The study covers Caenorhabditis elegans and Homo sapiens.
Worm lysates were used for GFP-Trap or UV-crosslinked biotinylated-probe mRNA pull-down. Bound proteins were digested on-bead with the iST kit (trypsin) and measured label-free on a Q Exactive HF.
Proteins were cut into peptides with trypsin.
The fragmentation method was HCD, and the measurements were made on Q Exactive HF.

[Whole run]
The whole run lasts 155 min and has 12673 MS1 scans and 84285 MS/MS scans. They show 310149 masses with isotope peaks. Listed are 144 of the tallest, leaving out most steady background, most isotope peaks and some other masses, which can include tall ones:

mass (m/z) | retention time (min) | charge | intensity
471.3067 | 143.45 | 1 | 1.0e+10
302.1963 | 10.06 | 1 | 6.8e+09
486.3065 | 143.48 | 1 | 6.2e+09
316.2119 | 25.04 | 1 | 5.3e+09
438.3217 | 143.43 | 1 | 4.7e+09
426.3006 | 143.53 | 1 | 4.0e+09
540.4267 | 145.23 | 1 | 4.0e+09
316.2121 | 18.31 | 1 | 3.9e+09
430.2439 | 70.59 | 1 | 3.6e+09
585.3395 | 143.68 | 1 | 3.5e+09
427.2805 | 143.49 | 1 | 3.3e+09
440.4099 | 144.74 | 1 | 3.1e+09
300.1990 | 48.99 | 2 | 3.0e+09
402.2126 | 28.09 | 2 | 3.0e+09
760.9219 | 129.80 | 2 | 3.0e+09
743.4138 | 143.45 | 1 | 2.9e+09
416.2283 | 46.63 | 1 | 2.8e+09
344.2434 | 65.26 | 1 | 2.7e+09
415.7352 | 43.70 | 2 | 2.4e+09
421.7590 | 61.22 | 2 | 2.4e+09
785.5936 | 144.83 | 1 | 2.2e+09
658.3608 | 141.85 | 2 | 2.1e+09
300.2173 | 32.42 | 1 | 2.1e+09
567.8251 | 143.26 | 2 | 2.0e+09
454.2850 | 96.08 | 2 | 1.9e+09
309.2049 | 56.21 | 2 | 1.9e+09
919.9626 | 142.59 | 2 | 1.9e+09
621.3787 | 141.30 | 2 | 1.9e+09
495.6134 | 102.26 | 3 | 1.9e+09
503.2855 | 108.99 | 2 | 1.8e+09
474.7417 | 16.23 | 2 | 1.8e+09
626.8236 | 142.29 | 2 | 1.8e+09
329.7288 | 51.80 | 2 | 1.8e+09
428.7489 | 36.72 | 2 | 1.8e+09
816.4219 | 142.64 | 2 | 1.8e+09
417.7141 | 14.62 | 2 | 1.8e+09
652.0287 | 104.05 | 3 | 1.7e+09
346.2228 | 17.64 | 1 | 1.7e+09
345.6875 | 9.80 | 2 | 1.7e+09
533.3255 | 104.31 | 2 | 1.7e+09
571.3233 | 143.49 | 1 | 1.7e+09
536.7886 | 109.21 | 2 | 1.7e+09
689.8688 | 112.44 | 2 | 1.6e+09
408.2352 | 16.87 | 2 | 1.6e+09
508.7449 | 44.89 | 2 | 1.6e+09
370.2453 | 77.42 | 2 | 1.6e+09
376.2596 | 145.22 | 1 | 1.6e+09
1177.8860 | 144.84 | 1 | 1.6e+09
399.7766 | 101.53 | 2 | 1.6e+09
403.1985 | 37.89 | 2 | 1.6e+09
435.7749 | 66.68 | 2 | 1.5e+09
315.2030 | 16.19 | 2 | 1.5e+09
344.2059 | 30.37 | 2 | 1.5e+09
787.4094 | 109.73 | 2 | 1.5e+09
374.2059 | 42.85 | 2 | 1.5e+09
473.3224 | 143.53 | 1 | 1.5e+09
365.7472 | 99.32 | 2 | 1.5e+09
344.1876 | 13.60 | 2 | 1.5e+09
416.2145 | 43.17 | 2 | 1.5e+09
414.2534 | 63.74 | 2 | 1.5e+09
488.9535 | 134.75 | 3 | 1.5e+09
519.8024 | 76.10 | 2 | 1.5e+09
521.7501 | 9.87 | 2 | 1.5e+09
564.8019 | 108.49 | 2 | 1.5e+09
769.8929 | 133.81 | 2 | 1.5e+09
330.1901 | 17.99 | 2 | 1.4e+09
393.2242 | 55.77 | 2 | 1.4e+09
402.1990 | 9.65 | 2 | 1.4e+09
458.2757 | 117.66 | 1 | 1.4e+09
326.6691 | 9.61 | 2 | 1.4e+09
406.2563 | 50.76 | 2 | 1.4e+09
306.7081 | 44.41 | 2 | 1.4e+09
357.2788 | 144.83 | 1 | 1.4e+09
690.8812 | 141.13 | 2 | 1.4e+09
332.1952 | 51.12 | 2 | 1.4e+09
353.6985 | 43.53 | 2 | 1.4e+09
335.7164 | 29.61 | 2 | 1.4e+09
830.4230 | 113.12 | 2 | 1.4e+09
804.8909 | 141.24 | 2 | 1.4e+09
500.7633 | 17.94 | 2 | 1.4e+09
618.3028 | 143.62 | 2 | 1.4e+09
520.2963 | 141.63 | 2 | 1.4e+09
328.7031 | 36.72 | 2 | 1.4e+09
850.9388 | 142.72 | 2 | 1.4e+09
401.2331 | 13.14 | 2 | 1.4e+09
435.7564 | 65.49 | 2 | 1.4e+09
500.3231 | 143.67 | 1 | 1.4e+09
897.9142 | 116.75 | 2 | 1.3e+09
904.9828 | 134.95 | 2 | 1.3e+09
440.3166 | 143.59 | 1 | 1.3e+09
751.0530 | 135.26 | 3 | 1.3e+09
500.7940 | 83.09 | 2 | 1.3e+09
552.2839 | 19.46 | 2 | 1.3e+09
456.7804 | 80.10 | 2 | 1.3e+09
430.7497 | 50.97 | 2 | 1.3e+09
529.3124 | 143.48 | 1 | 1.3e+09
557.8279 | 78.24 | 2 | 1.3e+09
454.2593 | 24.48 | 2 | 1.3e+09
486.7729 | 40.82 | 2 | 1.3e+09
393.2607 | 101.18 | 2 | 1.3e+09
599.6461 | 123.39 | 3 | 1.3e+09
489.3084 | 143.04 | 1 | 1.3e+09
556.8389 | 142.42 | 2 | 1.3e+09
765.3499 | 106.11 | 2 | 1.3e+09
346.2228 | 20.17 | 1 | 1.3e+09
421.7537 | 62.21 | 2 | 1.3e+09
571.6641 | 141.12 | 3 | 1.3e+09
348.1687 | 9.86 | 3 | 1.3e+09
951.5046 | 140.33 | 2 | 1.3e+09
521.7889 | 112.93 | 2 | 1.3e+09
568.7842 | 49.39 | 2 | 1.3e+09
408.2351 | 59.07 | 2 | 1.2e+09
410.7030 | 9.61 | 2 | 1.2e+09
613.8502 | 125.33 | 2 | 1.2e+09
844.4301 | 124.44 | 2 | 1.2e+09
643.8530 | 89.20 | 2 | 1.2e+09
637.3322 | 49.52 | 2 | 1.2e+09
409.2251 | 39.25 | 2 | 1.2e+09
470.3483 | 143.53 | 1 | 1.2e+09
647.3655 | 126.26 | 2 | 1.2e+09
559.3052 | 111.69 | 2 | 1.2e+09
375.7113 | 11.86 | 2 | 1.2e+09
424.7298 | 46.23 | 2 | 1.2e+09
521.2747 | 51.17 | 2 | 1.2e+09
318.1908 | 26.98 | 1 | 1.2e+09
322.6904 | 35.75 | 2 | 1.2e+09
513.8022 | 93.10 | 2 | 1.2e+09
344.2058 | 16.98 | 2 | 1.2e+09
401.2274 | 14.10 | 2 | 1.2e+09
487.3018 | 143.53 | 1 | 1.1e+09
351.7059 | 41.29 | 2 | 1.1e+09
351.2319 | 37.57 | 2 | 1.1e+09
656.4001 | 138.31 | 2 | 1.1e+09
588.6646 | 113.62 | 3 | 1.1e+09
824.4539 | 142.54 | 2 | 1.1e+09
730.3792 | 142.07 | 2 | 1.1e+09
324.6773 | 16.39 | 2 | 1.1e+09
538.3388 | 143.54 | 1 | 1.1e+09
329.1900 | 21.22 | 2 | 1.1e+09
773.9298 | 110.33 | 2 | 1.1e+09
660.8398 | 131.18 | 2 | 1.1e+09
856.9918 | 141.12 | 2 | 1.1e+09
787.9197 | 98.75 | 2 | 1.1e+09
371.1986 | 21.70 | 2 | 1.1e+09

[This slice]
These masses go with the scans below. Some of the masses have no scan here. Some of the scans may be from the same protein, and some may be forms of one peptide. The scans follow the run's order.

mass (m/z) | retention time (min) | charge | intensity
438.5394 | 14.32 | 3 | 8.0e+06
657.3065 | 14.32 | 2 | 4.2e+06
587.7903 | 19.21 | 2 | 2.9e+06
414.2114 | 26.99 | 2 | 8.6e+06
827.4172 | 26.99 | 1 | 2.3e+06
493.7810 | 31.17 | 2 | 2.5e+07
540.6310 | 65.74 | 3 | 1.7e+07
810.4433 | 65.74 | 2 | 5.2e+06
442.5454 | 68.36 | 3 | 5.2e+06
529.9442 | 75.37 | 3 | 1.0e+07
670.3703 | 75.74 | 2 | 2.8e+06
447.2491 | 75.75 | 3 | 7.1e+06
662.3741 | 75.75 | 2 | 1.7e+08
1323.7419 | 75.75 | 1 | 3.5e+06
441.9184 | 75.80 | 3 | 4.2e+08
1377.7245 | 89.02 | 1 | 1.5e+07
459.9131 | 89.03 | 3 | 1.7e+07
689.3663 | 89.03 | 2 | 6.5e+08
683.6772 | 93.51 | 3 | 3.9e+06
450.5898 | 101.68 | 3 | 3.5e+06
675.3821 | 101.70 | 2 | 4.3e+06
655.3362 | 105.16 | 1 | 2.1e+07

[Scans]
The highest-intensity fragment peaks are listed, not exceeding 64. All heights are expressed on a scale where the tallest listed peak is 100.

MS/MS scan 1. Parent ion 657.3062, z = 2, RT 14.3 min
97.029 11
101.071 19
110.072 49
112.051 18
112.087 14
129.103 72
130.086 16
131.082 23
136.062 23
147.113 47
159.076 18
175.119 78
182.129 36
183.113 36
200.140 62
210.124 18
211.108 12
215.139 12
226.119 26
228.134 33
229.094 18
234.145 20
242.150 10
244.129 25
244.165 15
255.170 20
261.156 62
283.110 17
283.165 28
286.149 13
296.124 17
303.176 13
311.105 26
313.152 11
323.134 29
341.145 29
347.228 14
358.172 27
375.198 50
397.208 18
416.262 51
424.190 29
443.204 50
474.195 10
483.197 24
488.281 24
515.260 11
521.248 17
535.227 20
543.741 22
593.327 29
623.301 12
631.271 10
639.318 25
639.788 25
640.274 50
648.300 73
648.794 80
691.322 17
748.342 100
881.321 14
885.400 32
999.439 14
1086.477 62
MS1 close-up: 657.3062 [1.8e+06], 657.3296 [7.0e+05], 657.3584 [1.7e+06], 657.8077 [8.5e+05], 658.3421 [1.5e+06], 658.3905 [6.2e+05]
Interpretation: QVSNHGC[+57.0215]DIQR, near certain, 99%
Annotation:
97.029 11 ?
101.071 19 a1
110.072 49 H immonium
112.051 18 ?
112.087 14 R-NH3 immonium
129.103 72 ?
130.086 16 ?
131.082 23 ?
136.062 23 ?
147.113 47 ?
159.076 18 ?
175.119 78 y1
182.129 36 ?
183.113 36 ?
200.140 62 a2
210.124 18 b2-H2O
211.108 12 b2-NH3
215.139 12 ?
226.119 26 ?
228.134 33 b2
229.094 18 ?
234.145 20 ?
242.150 10 internal IQ
244.129 25 ?
244.165 15 ?
255.170 20 ?
261.156 62 ?
283.110 17 ?
283.165 28 ?
286.149 13 y2-NH3
296.124 17 ?
303.176 13 y2
311.105 26 ?
313.152 11 ?
323.134 29 ?
341.145 29 ?
347.228 14 ?
358.172 27 ?
375.198 50 ?
397.208 18 ?
416.262 51 y3
424.190 29 ?
443.204 50 y7^2
474.195 10 ?
483.197 24 ?
488.281 24 ?
515.260 11 ?
521.248 17 ?
535.227 20 y9-NH3^2
543.741 22 y9^2
593.327 29 ?
623.301 12 ?
631.271 10 ?
639.318 25 ?
639.788 25 ?
640.274 50 ?
648.300 73 parent-H2O^2
648.794 80 parent-NH3^2
691.322 17 y5
748.342 100 y6
881.321 14 b8-NH3
885.400 32 y7
999.439 14 y8
1086.477 62 y9

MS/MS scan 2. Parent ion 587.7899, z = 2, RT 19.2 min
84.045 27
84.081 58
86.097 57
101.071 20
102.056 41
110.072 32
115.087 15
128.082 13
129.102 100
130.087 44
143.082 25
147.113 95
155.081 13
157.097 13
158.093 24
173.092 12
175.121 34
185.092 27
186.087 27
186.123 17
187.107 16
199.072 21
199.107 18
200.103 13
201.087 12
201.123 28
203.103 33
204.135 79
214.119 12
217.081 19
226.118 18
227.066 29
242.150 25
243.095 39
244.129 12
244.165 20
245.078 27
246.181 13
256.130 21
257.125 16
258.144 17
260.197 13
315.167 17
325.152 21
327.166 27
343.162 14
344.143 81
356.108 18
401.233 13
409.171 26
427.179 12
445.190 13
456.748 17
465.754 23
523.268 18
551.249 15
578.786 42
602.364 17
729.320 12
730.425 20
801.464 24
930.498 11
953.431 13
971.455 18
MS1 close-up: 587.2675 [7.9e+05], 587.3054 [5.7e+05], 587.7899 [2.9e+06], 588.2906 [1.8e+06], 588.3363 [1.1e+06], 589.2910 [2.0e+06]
Interpretation: EDEAQRIEGK, near certain, 99%
Annotation:
84.045 27 E-H2O immonium
84.081 58 K-NH3 immonium
86.097 57 L/I immonium
101.071 20 Q immonium
102.056 41 a1
110.072 32 ?
115.087 15 ?
128.082 13 ?
129.102 100 y1-H2O
130.087 44 y1-NH3
143.082 25 ?
147.113 95 y1
155.081 13 ?
157.097 13 ?
158.093 24 ?
173.092 12 internal EA-CO
175.121 34 ?
185.092 27 ?
186.087 27 ?
186.123 17 y2-H2O
187.107 16 y2-NH3
199.072 21 ?
199.107 18 ?
200.103 13 internal AQ
201.087 12 internal EA
201.123 28 ?
203.103 33 ?
204.135 79 y2
214.119 12 ?
217.081 19 a2
226.118 18 ?
227.066 29 b2-H2O
242.150 25 ?
243.095 39 ?
244.129 12 ?
244.165 20 ?
245.078 27 b2
246.181 13 ?
256.130 21 ?
257.125 16 ?
258.144 17 ?
260.197 13 ?
315.167 17 y3-H2O
325.152 21 ?
327.166 27 ?
343.162 14 ?
344.143 81 ?
356.108 18 b3-H2O
401.233 13 y7^2
409.171 26 ?
427.179 12 ?
445.190 13 ?
456.748 17 y8-H2O^2
465.754 23 y8^2
523.268 18 y9^2
551.249 15 ?
578.786 42 parent-H2O^2
602.364 17 y5
729.320 12 b6
730.425 20 y6
801.464 24 y7
930.498 11 y8
953.431 13 b8-H2O
971.455 18 b8

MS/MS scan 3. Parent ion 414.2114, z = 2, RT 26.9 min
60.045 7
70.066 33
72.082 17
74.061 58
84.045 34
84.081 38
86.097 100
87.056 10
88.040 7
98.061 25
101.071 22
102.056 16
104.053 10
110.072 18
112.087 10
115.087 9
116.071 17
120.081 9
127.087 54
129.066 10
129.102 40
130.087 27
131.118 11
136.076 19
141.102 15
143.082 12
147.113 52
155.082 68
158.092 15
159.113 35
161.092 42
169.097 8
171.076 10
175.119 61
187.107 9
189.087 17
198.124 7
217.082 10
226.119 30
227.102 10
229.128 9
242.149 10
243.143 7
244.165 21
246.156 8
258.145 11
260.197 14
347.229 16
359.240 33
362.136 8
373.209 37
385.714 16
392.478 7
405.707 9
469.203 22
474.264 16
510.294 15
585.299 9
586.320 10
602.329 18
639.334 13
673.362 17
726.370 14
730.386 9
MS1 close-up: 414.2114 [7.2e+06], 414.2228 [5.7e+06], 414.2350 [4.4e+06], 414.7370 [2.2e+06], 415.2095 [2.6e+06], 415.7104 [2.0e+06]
Interpretation: TSEYSLK, near certain, 99%
Annotation:
60.045 7 S immonium
70.066 33 ?
72.082 17 ?
74.061 58 a1
84.045 34 E-H2O immonium
84.081 38 K-NH3 immonium
86.097 100 L/I immonium
87.056 10 ?
88.040 7 ?
98.061 25 ?
101.071 22 ?
102.056 16 E immonium
104.053 10 ?
110.072 18 ?
112.087 10 ?
115.087 9 ?
116.071 17 ?
120.081 9 ?
127.087 54 ?
129.066 10 ?
129.102 40 y1-H2O
130.087 27 y1-NH3
131.118 11 ?
136.076 19 Y immonium
141.102 15 ?
143.082 12 ?
147.113 52 y1
155.082 68 ?
158.092 15 ?
159.113 35 ?
161.092 42 a2
169.097 8 ?
171.076 10 b2-H2O
175.119 61 ?
187.107 9 ?
189.087 17 b2
198.124 7 ?
217.082 10 ?
226.119 30 ?
227.102 10 ?
229.128 9 ?
242.149 10 ?
243.143 7 ?
244.165 21 ?
246.156 8 ?
258.145 11 ?
260.197 14 y2
347.229 16 y3
359.240 33 ?
362.136 8 ?
373.209 37 ?
385.714 16 ?
392.478 7 ?
405.707 9 ?
469.203 22 ?
474.264 16 ?
510.294 15 y4
585.299 9 ?
586.320 10 ?
602.329 18 ?
639.334 13 y5
673.362 17 ?
726.370 14 y6
730.386 9 ?

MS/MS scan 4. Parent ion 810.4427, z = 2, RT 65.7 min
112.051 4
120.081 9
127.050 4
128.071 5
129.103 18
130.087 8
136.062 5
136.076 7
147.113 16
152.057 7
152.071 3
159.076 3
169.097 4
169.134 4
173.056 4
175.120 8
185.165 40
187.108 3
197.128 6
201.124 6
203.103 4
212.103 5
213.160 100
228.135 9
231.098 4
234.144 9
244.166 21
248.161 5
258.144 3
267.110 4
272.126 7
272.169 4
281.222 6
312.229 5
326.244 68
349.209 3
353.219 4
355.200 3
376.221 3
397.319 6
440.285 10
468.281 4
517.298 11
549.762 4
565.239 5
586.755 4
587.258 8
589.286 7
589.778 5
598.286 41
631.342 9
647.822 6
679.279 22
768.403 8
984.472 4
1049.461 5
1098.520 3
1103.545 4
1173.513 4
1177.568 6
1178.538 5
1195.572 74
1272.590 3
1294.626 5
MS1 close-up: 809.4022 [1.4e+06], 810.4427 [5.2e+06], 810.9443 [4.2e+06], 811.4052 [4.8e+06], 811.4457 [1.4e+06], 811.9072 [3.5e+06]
Interpretation: LVLVPNSEHNPATTK, near certain, 99%
Annotation:
112.051 4 ?
120.081 9 ?
127.050 4 ?
128.071 5 ?
129.103 18 y1-H2O
130.087 8 y1-NH3
136.062 5 ?
136.076 7 ?
147.113 16 y1
152.057 7 ?
152.071 3 ?
159.076 3 ?
169.097 4 internal PA
169.134 4 internal VP-CO
173.056 4 ?
175.120 8 ?
185.165 40 a2
187.108 3 ?
197.128 6 internal VP
201.124 6 ?
203.103 4 internal TT
212.103 5 internal PN
213.160 100 b2
228.135 9 ?
231.098 4 ?
234.144 9 ?
244.166 21 ?
248.161 5 y2
258.144 3 ?
267.110 4 internal EH
272.126 7 ?
272.169 4 ?
281.222 6 ?
312.229 5 internal VLV
326.244 68 b3
349.209 3 y3
353.219 4 ?
355.200 3 ?
376.221 3 ?
397.319 6 ?
440.285 10 ?
468.281 4 ?
517.298 11 y5
549.762 4 y10^2
565.239 5 internal PNSEH
586.755 4 ?
587.258 8 ?
589.286 7 y11-H2O^2
589.778 5 y11-NH3^2
598.286 41 y11^2
631.342 9 y6
647.822 6 y12^2
679.279 22 internal PNSEHN
768.403 8 y7
984.472 4 y9
1049.461 5 ?
1098.520 3 y10
1103.545 4 ?
1173.513 4 ?
1177.568 6 y11-H2O
1178.538 5 y11-NH3
1195.572 74 y11
1272.590 3 ?
1294.626 5 ?

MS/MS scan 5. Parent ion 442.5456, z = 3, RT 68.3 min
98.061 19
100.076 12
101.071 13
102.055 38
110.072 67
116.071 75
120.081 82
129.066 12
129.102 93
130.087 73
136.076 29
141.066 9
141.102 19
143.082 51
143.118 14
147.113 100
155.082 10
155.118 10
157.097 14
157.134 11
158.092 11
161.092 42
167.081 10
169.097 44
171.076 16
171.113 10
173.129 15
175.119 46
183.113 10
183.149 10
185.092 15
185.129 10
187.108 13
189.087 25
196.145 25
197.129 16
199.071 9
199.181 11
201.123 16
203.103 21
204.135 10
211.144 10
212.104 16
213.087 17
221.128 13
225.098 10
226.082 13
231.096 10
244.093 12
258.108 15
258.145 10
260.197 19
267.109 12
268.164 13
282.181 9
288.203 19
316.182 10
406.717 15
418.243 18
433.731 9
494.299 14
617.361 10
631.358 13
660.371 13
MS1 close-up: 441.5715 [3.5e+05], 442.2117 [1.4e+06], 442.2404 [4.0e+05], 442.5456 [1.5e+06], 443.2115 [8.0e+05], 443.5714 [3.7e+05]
Interpretation: STENFDHSFLK with an M+1 precursor, near certain, 99%
Annotation:
98.061 19 ?
100.076 12 ?
101.071 13 ?
102.055 38 E immonium
110.072 67 H immonium
116.071 75 ?
120.081 82 F immonium
129.066 12 ?
129.102 93 y1-H2O
130.087 73 y1-NH3
136.076 29 ?
141.066 9 ?
141.102 19 ?
143.082 51 ?
143.118 14 ?
147.113 100 y1
155.082 10 ?
155.118 10 ?
157.097 14 ?
157.134 11 ?
158.092 11 ?
161.092 42 a2
167.081 10 ?
169.097 44 ?
171.076 16 b2-H2O
171.113 10 ?
173.129 15 ?
175.119 46 ?
183.113 10 ?
183.149 10 ?
185.092 15 ?
185.129 10 ?
187.108 13 ?
189.087 25 b2
196.145 25 ?
197.129 16 ?
199.071 9 ?
199.181 11 ?
201.123 16 ?
203.103 21 ?
204.135 10 y3^2
211.144 10 ?
212.104 16 ?
213.087 17 ?
221.128 13 ?
225.098 10 ?
226.082 13 ?
231.096 10 ?
244.093 12 ?
258.108 15 ?
258.145 10 ?
260.197 19 y2
267.109 12 ?
268.164 13 ?
282.181 9 ?
288.203 19 ?
316.182 10 y5^2
406.717 15 ?
418.243 18 ?
433.731 9 ?
494.299 14 y4
617.361 10 ?
631.358 13 y5
660.371 13 ?

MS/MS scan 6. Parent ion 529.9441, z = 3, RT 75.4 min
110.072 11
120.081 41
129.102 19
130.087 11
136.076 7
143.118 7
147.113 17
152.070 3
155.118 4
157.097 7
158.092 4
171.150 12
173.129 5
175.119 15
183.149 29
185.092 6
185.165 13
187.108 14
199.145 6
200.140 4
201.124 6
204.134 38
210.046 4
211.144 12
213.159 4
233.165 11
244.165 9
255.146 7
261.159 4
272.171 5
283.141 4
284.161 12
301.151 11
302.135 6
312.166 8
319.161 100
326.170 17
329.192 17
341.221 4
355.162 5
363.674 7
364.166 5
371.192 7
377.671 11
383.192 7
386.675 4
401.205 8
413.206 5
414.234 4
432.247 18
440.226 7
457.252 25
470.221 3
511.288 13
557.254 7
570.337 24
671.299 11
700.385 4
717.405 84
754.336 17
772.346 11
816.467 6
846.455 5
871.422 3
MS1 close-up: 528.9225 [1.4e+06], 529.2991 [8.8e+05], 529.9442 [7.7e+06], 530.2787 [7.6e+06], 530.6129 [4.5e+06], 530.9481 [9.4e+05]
Interpretation: SPK[+58.0055]GENTVFLQGPR, likely, 75%; other, long shot, 25%
Annotation:
110.072 11 ?
120.081 41 F immonium
129.102 19 ?
130.087 11 ?
136.076 7 ?
143.118 7 ?
147.113 17 ?
152.070 3 ?
155.118 4 ?
157.097 7 a2
158.092 4 y1-NH3
171.150 12 ?
173.129 5 internal TV-CO
175.119 15 y1
183.149 29 ?
185.092 6 b2
185.165 13 ?
187.108 14 ?
199.145 6 ?
200.140 4 ?
201.124 6 internal TV
204.134 38 ?
210.046 4 ?
211.144 12 ?
213.159 4 ?
233.165 11 internal FL-CO
244.165 9 ?
255.146 7 y2-NH3
261.159 4 internal FL
272.171 5 y2
283.141 4 internal QGP
284.161 12 internal PK[+58.0055]
301.151 11 ?
302.135 6 ?
312.166 8 y3-NH3
319.161 100 ?
326.170 17 ?
329.192 17 y3
341.221 4 ?
355.162 5 ?
363.674 7 ?
364.166 5 ?
371.192 7 b3
377.671 11 b7-H2O^2
383.192 7 ?
386.675 4 b7^2
401.205 8 ?
413.206 5 ?
414.234 4 ?
432.247 18 ?
440.226 7 y4-NH3
457.252 25 y4
470.221 3 internal PK[+58.0055]GE
511.288 13 ?
557.254 7 b5
570.337 24 y5
671.299 11 b6
700.385 4 y6-NH3
717.405 84 y6
754.336 17 b7-H2O
772.346 11 b7
816.467 6 y7
846.455 5 ?
871.422 3 b8

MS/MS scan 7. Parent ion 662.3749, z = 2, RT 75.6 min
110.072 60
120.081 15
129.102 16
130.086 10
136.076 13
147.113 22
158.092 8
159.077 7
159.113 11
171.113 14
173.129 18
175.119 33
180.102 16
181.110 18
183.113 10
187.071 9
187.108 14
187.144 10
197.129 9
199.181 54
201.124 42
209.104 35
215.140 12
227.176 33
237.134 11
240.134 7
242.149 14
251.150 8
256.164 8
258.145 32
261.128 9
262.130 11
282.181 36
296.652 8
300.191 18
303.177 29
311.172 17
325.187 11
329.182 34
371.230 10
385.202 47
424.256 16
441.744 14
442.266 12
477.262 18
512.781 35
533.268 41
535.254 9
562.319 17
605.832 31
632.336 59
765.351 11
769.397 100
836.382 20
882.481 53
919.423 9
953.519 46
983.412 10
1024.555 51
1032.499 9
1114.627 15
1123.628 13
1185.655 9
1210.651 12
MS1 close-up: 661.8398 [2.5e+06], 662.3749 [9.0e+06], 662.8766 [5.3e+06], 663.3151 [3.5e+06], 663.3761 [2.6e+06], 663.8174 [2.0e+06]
Interpretation: ISVAALHVTEGAR, near certain, 99%
Annotation:
110.072 60 H immonium
120.081 15 ?
129.102 16 ?
130.086 10 ?
136.076 13 ?
147.113 22 ?
158.092 8 y1-NH3
159.077 7 internal EG-CO
159.113 11 internal SV-CO
171.113 14 internal VA
173.129 18 a2
175.119 33 y1
180.102 16 ?
181.110 18 ?
183.113 10 b2-H2O
187.071 9 internal EG
187.108 14 internal SV
187.144 10 ?
197.129 9 ?
199.181 54 ?
201.124 42 b2
209.104 35 ?
215.140 12 ?
227.176 33 ?
237.134 11 internal HV
240.134 7 internal SVA-H2O
242.149 14 internal VAA
251.150 8 internal LH
256.164 8 internal AAL
258.145 32 internal SVA
261.128 9 ?
262.130 11 ?
282.181 36 b3-H2O
296.652 8 ?
300.191 18 b3
303.177 29 y3
311.172 17 ?
325.187 11 ?
329.182 34 internal SVAA
371.230 10 b4
385.202 47 y7^2
424.256 16 b5-H2O
441.744 14 y8^2
442.266 12 b5
477.262 18 y9^2
512.781 35 y10^2
533.268 41 y5
535.254 9 ?
562.319 17 y11^2
605.832 31 y12^2
632.336 59 y6
765.351 11 ?
769.397 100 y7
836.382 20 ?
882.481 53 y8
919.423 9 ?
953.519 46 y9
983.412 10 ?
1024.555 51 y10
1032.499 9 ?
1114.627 15 ?
1123.628 13 y11
1185.655 9 ?
1210.651 12 y12

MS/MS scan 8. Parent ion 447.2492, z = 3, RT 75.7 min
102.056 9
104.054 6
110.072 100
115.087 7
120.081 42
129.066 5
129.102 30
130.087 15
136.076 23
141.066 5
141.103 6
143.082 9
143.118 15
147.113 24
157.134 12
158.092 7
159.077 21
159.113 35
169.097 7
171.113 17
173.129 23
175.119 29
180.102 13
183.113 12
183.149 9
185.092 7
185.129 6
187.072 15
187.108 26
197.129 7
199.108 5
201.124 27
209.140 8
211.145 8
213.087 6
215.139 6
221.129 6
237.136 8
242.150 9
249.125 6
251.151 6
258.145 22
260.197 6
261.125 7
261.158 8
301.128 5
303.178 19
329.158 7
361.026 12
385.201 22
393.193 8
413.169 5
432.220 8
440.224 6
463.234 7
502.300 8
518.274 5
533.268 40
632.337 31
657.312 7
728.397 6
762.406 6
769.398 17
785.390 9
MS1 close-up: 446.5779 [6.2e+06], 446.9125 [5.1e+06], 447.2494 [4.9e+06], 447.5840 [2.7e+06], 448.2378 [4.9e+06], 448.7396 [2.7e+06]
Interpretation: ISVAALH[+15.9949]VTEGAR, toss-up, 45%; other, toss-up, 55%
Annotation:
102.056 9 E immonium
104.054 6 ?
110.072 100 H immonium
115.087 7 ?
120.081 42 ?
129.066 5 ?
129.102 30 ?
130.087 15 ?
136.076 23 ?
141.066 5 ?
141.103 6 ?
143.082 9 ?
143.118 15 ?
147.113 24 ?
157.134 12 ?
158.092 7 y1-NH3
159.077 21 ?
159.113 35 ?
169.097 7 ?
171.113 17 ?
173.129 23 a2
175.119 29 y1
180.102 13 ?
183.113 12 b2-H2O
183.149 9 ?
185.092 7 ?
185.129 6 ?
187.072 15 ?
187.108 26 ?
197.129 7 ?
199.108 5 ?
201.124 27 b2
209.140 8 ?
211.145 8 ?
213.087 6 ?
215.139 6 ?
221.129 6 ?
237.136 8 ?
242.150 9 internal VAA
249.125 6 ?
251.151 6 ?
258.145 22 internal SVA
260.197 6 ?
261.125 7 ?
261.158 8 ?
301.128 5 ?
303.178 19 y3
329.158 7 ?
361.026 12 ?
385.201 22 ?
393.193 8 ?
413.169 5 ?
432.220 8 y4
440.224 6 ?
463.234 7 ?
502.300 8 ?
518.274 5 ?
533.268 40 y5
632.337 31 y6
657.312 7 ?
728.397 6 ?
762.406 6 ?
769.398 17 ?
785.390 9 y7

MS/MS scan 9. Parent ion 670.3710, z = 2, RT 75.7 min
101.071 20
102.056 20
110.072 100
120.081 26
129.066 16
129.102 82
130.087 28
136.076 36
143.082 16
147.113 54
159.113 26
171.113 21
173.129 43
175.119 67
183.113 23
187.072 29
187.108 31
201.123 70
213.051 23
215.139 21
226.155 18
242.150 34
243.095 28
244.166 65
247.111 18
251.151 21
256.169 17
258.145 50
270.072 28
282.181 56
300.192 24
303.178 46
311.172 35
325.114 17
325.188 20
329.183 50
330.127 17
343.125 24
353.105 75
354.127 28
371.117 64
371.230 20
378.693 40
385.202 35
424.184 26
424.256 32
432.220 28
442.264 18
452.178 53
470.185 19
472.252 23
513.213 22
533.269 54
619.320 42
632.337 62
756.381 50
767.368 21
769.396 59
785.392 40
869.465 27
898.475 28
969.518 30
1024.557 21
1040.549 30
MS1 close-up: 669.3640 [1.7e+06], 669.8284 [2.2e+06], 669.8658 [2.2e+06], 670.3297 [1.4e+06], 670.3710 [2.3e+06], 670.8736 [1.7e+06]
Compared with scan 7, the neutral mass is about 15.99 Da heavier. Shared peaks include scan 7's b2, b3, b4, b5, y1, y3, y5 and y6. Moved by the same mass: that scan's y7 to 785.392, y8 to 898.475, y9 to 969.518, y10 to 1040.549.
Interpretation: ISVAALH[+15.9949]VTEGAR, toss-up, 60%; other, toss-up, 40%
Annotation:
101.071 20 ?
102.056 20 E immonium
110.072 100 H immonium
120.081 26 ?
129.066 16 ?
129.102 82 ?
130.087 28 ?
136.076 36 ?
143.082 16 ?
147.113 54 ?
159.113 26 ?
171.113 21 ?
173.129 43 a2
175.119 67 y1
183.113 23 b2-H2O
187.072 29 ?
187.108 31 ?
201.123 70 b2
213.051 23 ?
215.139 21 ?
226.155 18 ?
242.150 34 internal VAA
243.095 28 ?
244.166 65 ?
247.111 18 ?
251.151 21 ?
256.169 17 ?
258.145 50 internal SVA
270.072 28 ?
282.181 56 b3-H2O
300.192 24 b3
303.178 46 y3
311.172 35 ?
325.114 17 ?
325.188 20 ?
329.183 50 internal SVAA
330.127 17 ?
343.125 24 ?
353.105 75 ?
354.127 28 ?
371.117 64 ?
371.230 20 b4
378.693 40 ?
385.202 35 ?
424.184 26 ?
424.256 32 b5-H2O
432.220 28 y4
442.264 18 b5
452.178 53 ?
470.185 19 ?
472.252 23 ?
513.213 22 ?
533.269 54 y5
619.320 42 ?
632.337 62 y6
756.381 50 ?
767.368 21 ?
769.396 59 ?
785.392 40 y7
869.465 27 ?
898.475 28 y8
969.518 30 y9
1024.557 21 ?
1040.549 30 y10

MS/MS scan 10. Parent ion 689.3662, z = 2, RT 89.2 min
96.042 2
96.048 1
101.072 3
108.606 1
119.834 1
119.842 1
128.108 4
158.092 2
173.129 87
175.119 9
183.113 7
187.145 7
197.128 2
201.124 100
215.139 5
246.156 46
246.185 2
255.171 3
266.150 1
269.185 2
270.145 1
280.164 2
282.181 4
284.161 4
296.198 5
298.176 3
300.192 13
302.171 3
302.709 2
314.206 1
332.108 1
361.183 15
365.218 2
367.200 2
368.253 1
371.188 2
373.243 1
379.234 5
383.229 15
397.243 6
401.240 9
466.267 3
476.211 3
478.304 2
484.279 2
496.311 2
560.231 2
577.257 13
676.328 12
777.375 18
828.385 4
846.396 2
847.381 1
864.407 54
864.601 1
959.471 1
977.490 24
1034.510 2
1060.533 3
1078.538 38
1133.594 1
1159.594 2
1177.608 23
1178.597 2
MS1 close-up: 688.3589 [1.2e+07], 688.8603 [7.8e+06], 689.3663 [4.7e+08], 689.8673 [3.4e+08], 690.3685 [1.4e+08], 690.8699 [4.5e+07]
Interpretation: TVVTLSTVTDDAR, near certain, 99%
Annotation:
96.042 2 ?
96.048 1 ?
101.072 3 ?
108.606 1 ?
119.834 1 ?
119.842 1 ?
128.108 4 ?
158.092 2 y1-NH3
173.129 87 a2
175.119 9 y1
183.113 7 b2-H2O
187.145 7 internal TL-CO
197.128 2 internal TL-H2O
201.124 100 b2
215.139 5 internal TL
246.156 46 y2
246.185 2 ?
255.171 3 ?
266.150 1 ?
269.185 2 ?
270.145 1 ?
280.164 2 ?
282.181 4 b3-H2O
284.161 4 internal TLS-H2O
296.198 5 internal VTL-H2O
298.176 3 ?
300.192 13 b3
302.171 3 internal TLS
302.709 2 ?
314.206 1 internal VTL
332.108 1 internal TDD
361.183 15 y3
365.218 2 ?
367.200 2 ?
368.253 1 ?
371.188 2 ?
373.243 1 a4
379.234 5 ?
383.229 15 b4-H2O
397.243 6 ?
401.240 9 b4
466.267 3 ?
476.211 3 y4
478.304 2 ?
484.279 2 ?
496.311 2 b5-H2O
560.231 2 y5-NH3
577.257 13 y5
676.328 12 y6
777.375 18 y7
828.385 4 ?
846.396 2 y8-H2O
847.381 1 y8-NH3
864.407 54 y8
864.601 1 ?
959.471 1 y9-H2O
977.490 24 y9
1034.510 2 ?
1060.533 3 y10-H2O
1078.538 38 y10
1133.594 1 ?
1159.594 2 y11-H2O
1177.608 23 y11
1178.597 2 ?

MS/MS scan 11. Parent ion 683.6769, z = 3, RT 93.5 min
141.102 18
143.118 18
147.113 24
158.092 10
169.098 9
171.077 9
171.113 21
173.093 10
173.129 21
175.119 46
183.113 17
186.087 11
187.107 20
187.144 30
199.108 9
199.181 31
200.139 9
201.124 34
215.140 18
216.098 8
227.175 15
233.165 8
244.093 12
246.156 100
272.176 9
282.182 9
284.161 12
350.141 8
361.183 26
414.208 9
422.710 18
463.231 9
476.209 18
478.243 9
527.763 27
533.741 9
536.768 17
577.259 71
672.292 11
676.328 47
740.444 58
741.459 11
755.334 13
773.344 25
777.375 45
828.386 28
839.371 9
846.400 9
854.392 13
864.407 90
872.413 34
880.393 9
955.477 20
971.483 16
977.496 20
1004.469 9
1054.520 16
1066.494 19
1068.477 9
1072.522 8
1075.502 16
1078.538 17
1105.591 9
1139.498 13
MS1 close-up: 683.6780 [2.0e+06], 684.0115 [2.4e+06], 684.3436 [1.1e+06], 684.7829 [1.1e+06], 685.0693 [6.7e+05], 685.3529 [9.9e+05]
Relative to scan 10, the neutral mass is about 671.29 Da heavier. Recurring here: that scan's y3, y4, y5, y6, y7, y8, y9 and y10. Shifted by that mass: scan 10's b2 to 872.413 (b8 here), b3 to 971.483 (b9 here), b4 to 1072.522 (b10 here).
Interpretation: AGNENK[+58.0055]TVVTLSTVTDDAR, likely, 65%; other, long shot, 35%
Annotation:
141.102 18 ?
143.118 18 ?
147.113 24 ?
158.092 10 y1-NH3
169.098 9 ?
171.077 9 ?
171.113 21 ?
173.093 10 ?
173.129 21 internal TV-CO
175.119 46 y1
183.113 17 internal TV-H2O
186.087 11 ?
187.107 20 ?
187.144 30 internal TL-CO
199.108 9 ?
199.181 31 ?
200.139 9 ?
201.124 34 internal TV
215.140 18 internal TL
216.098 8 internal NE-CO
227.175 15 ?
233.165 8 ?
244.093 12 internal NE
246.156 100 y2
272.176 9 ?
282.182 9 ?
284.161 12 ?
350.141 8 ?
361.183 26 y3
414.208 9 ?
422.710 18 ?
463.231 9 ?
476.209 18 y4
478.243 9 ?
527.763 27 b10-H2O^2
533.741 9 ?
536.768 17 b10^2
577.259 71 y5
672.292 11 b6
676.328 47 y6
740.444 58 ?
741.459 11 ?
755.334 13 b7-H2O
773.344 25 b7
777.375 45 y7
828.386 28 ?
839.371 9 ?
846.400 9 y8-H2O
854.392 13 ?
864.407 90 y8
872.413 34 b8
880.393 9 ?
955.477 20 ?
971.483 16 b9
977.496 20 y9
1004.469 9 ?
1054.520 16 b10-H2O
1066.494 19 ?
1068.477 9 ?
1072.522 8 b10
1075.502 16 ?
1078.538 17 y10
1105.591 9 ?
1139.498 13 ?

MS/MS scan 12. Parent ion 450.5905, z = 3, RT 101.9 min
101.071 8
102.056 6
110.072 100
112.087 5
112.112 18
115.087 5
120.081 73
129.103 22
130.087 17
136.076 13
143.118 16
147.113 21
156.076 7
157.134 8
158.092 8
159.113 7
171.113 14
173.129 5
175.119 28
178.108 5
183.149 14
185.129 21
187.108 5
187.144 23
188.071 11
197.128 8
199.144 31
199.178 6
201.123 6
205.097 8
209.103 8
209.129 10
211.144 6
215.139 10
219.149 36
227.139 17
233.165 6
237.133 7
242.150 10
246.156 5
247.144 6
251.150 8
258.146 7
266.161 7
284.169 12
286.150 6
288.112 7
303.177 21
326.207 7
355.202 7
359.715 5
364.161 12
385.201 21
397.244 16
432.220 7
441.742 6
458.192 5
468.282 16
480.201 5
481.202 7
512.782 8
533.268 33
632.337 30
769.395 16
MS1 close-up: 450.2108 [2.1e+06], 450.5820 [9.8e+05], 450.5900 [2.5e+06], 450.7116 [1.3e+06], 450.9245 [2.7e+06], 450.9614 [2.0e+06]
Relative to scan 7, the neutral mass is about 26.01 Da heavier. The peaks in common include scan 7's y1, y3, y5, y6, y7, y7^2, y8^2 and y10^2. Moved by the same mass: that scan's b2 to 227.139, b3 to 326.207, b4 to 397.244, b5 to 468.282.
Interpretation: [+26.0157]-ISVAALHVTEGAR, very likely, 90%
Annotation:
101.071 8 ?
102.056 6 E immonium
110.072 100 H immonium
112.087 5 R-NH3 immonium
112.112 18 a1
115.087 5 ?
120.081 73 ?
129.103 22 ?
130.087 17 ?
136.076 13 ?
143.118 16 internal VA-CO
147.113 21 ?
156.076 7 ?
157.134 8 internal AL-CO
158.092 8 y1-NH3
159.113 7 internal SV-CO
171.113 14 internal VA
173.129 5 internal VT-CO
175.119 28 y1
178.108 5 ?
183.149 14 ?
185.129 21 internal AL
187.108 5 internal SV
187.144 23 ?
188.071 11 ?
197.128 8 ?
199.144 31 a2
199.178 6 ?
201.123 6 internal VT
205.097 8 ?
209.103 8 ?
209.129 10 b2-H2O
211.144 6 ?
215.139 10 ?
219.149 36 ?
227.139 17 b2
233.165 6 ?
237.133 7 internal HV
242.150 10 internal VAA
246.156 5 y2
247.144 6 ?
251.150 8 internal LH
258.146 7 internal SVA
266.161 7 ?
284.169 12 ?
286.150 6 y3-NH3
288.112 7 ?
303.177 21 y3
326.207 7 b3
355.202 7 ?
359.715 5 b7^2
364.161 12 ?
385.201 21 y7^2
397.244 16 b4
432.220 7 y4
441.742 6 y8^2
458.192 5 ?
468.282 16 b5
480.201 5 ?
481.202 7 ?
512.782 8 y10^2
533.268 33 y5
632.337 30 y6
769.395 16 y7

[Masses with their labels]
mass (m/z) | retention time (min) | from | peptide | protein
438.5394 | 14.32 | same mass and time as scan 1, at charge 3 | QVSNHGC[+57.0215]DIQR | fat-6
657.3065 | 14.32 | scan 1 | QVSNHGC[+57.0215]DIQR | fat-6
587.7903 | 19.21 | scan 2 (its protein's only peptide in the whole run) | EDEAQRIEGK | pkc-2 (rests on one peptide)
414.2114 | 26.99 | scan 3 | TSEYSLK | fat-6
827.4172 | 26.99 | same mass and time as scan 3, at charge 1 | TSEYSLK | fat-6
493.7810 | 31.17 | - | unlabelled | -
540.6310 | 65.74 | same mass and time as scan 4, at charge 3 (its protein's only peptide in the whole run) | LVLVPNSEHNPATTK | Mitochondrial import inner membrane translocase subunit Tim29 (Q8WQD7) (rests on one peptide)
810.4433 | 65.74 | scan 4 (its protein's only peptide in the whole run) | LVLVPNSEHNPATTK | Mitochondrial import inner membrane translocase subunit Tim29 (Q8WQD7) (rests on one peptide)
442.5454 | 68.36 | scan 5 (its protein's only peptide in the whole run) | STENFDHSFLK with an M+1 precursor | pkc-2 (rests on one peptide)
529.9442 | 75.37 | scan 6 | SPK[+58.0055]GENTVFLQGPR (uncertain) | rpl-18, if the peptide is right
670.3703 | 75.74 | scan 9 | ISVAALH[+15.9949]VTEGAR (uncertain) | rpl-18, if the peptide is right
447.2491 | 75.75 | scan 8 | ISVAALH[+15.9949]VTEGAR (only a guess) | rpl-18, if the peptide is right
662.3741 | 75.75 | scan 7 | ISVAALHVTEGAR | rpl-18
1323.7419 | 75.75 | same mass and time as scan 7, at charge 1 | ISVAALHVTEGAR | rpl-18
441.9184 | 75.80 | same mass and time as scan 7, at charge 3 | ISVAALHVTEGAR | rpl-18
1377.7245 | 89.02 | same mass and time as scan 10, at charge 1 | TVVTLSTVTDDAR | rpl-18
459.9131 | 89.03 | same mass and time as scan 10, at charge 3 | TVVTLSTVTDDAR | rpl-18
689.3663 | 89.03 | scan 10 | TVVTLSTVTDDAR | rpl-18
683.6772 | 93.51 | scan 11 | AGNENK[+58.0055]TVVTLSTVTDDAR (uncertain) | rpl-18, if the peptide is right
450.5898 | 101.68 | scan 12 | [+26.0157]-ISVAALHVTEGAR | rpl-18
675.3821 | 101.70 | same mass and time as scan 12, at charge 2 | [+26.0157]-ISVAALHVTEGAR | rpl-18
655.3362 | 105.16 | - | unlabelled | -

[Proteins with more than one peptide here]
- Scans 1 and 3: 2 peptides of Delta(9)-fatty-acid desaturase fat-6 (fat-6, G5EGN2). These scans cover residues 287-293 and 324-334 of its 339 residues.
- Scans 2 and 5: 2 peptides of Protein kinase C-like 2 (pkc-2, P90980). These scans cover residues 11-20 and 635-645 of its 682 residues.
- Scans 7, 10 and 12: 2 peptides of Large ribosomal subunit protein eL18 (rpl-18, O45946). These scans cover residues 79-91 and 98-110 of its 188 residues. Scans 6, 8, 9 and 11 may belong here too.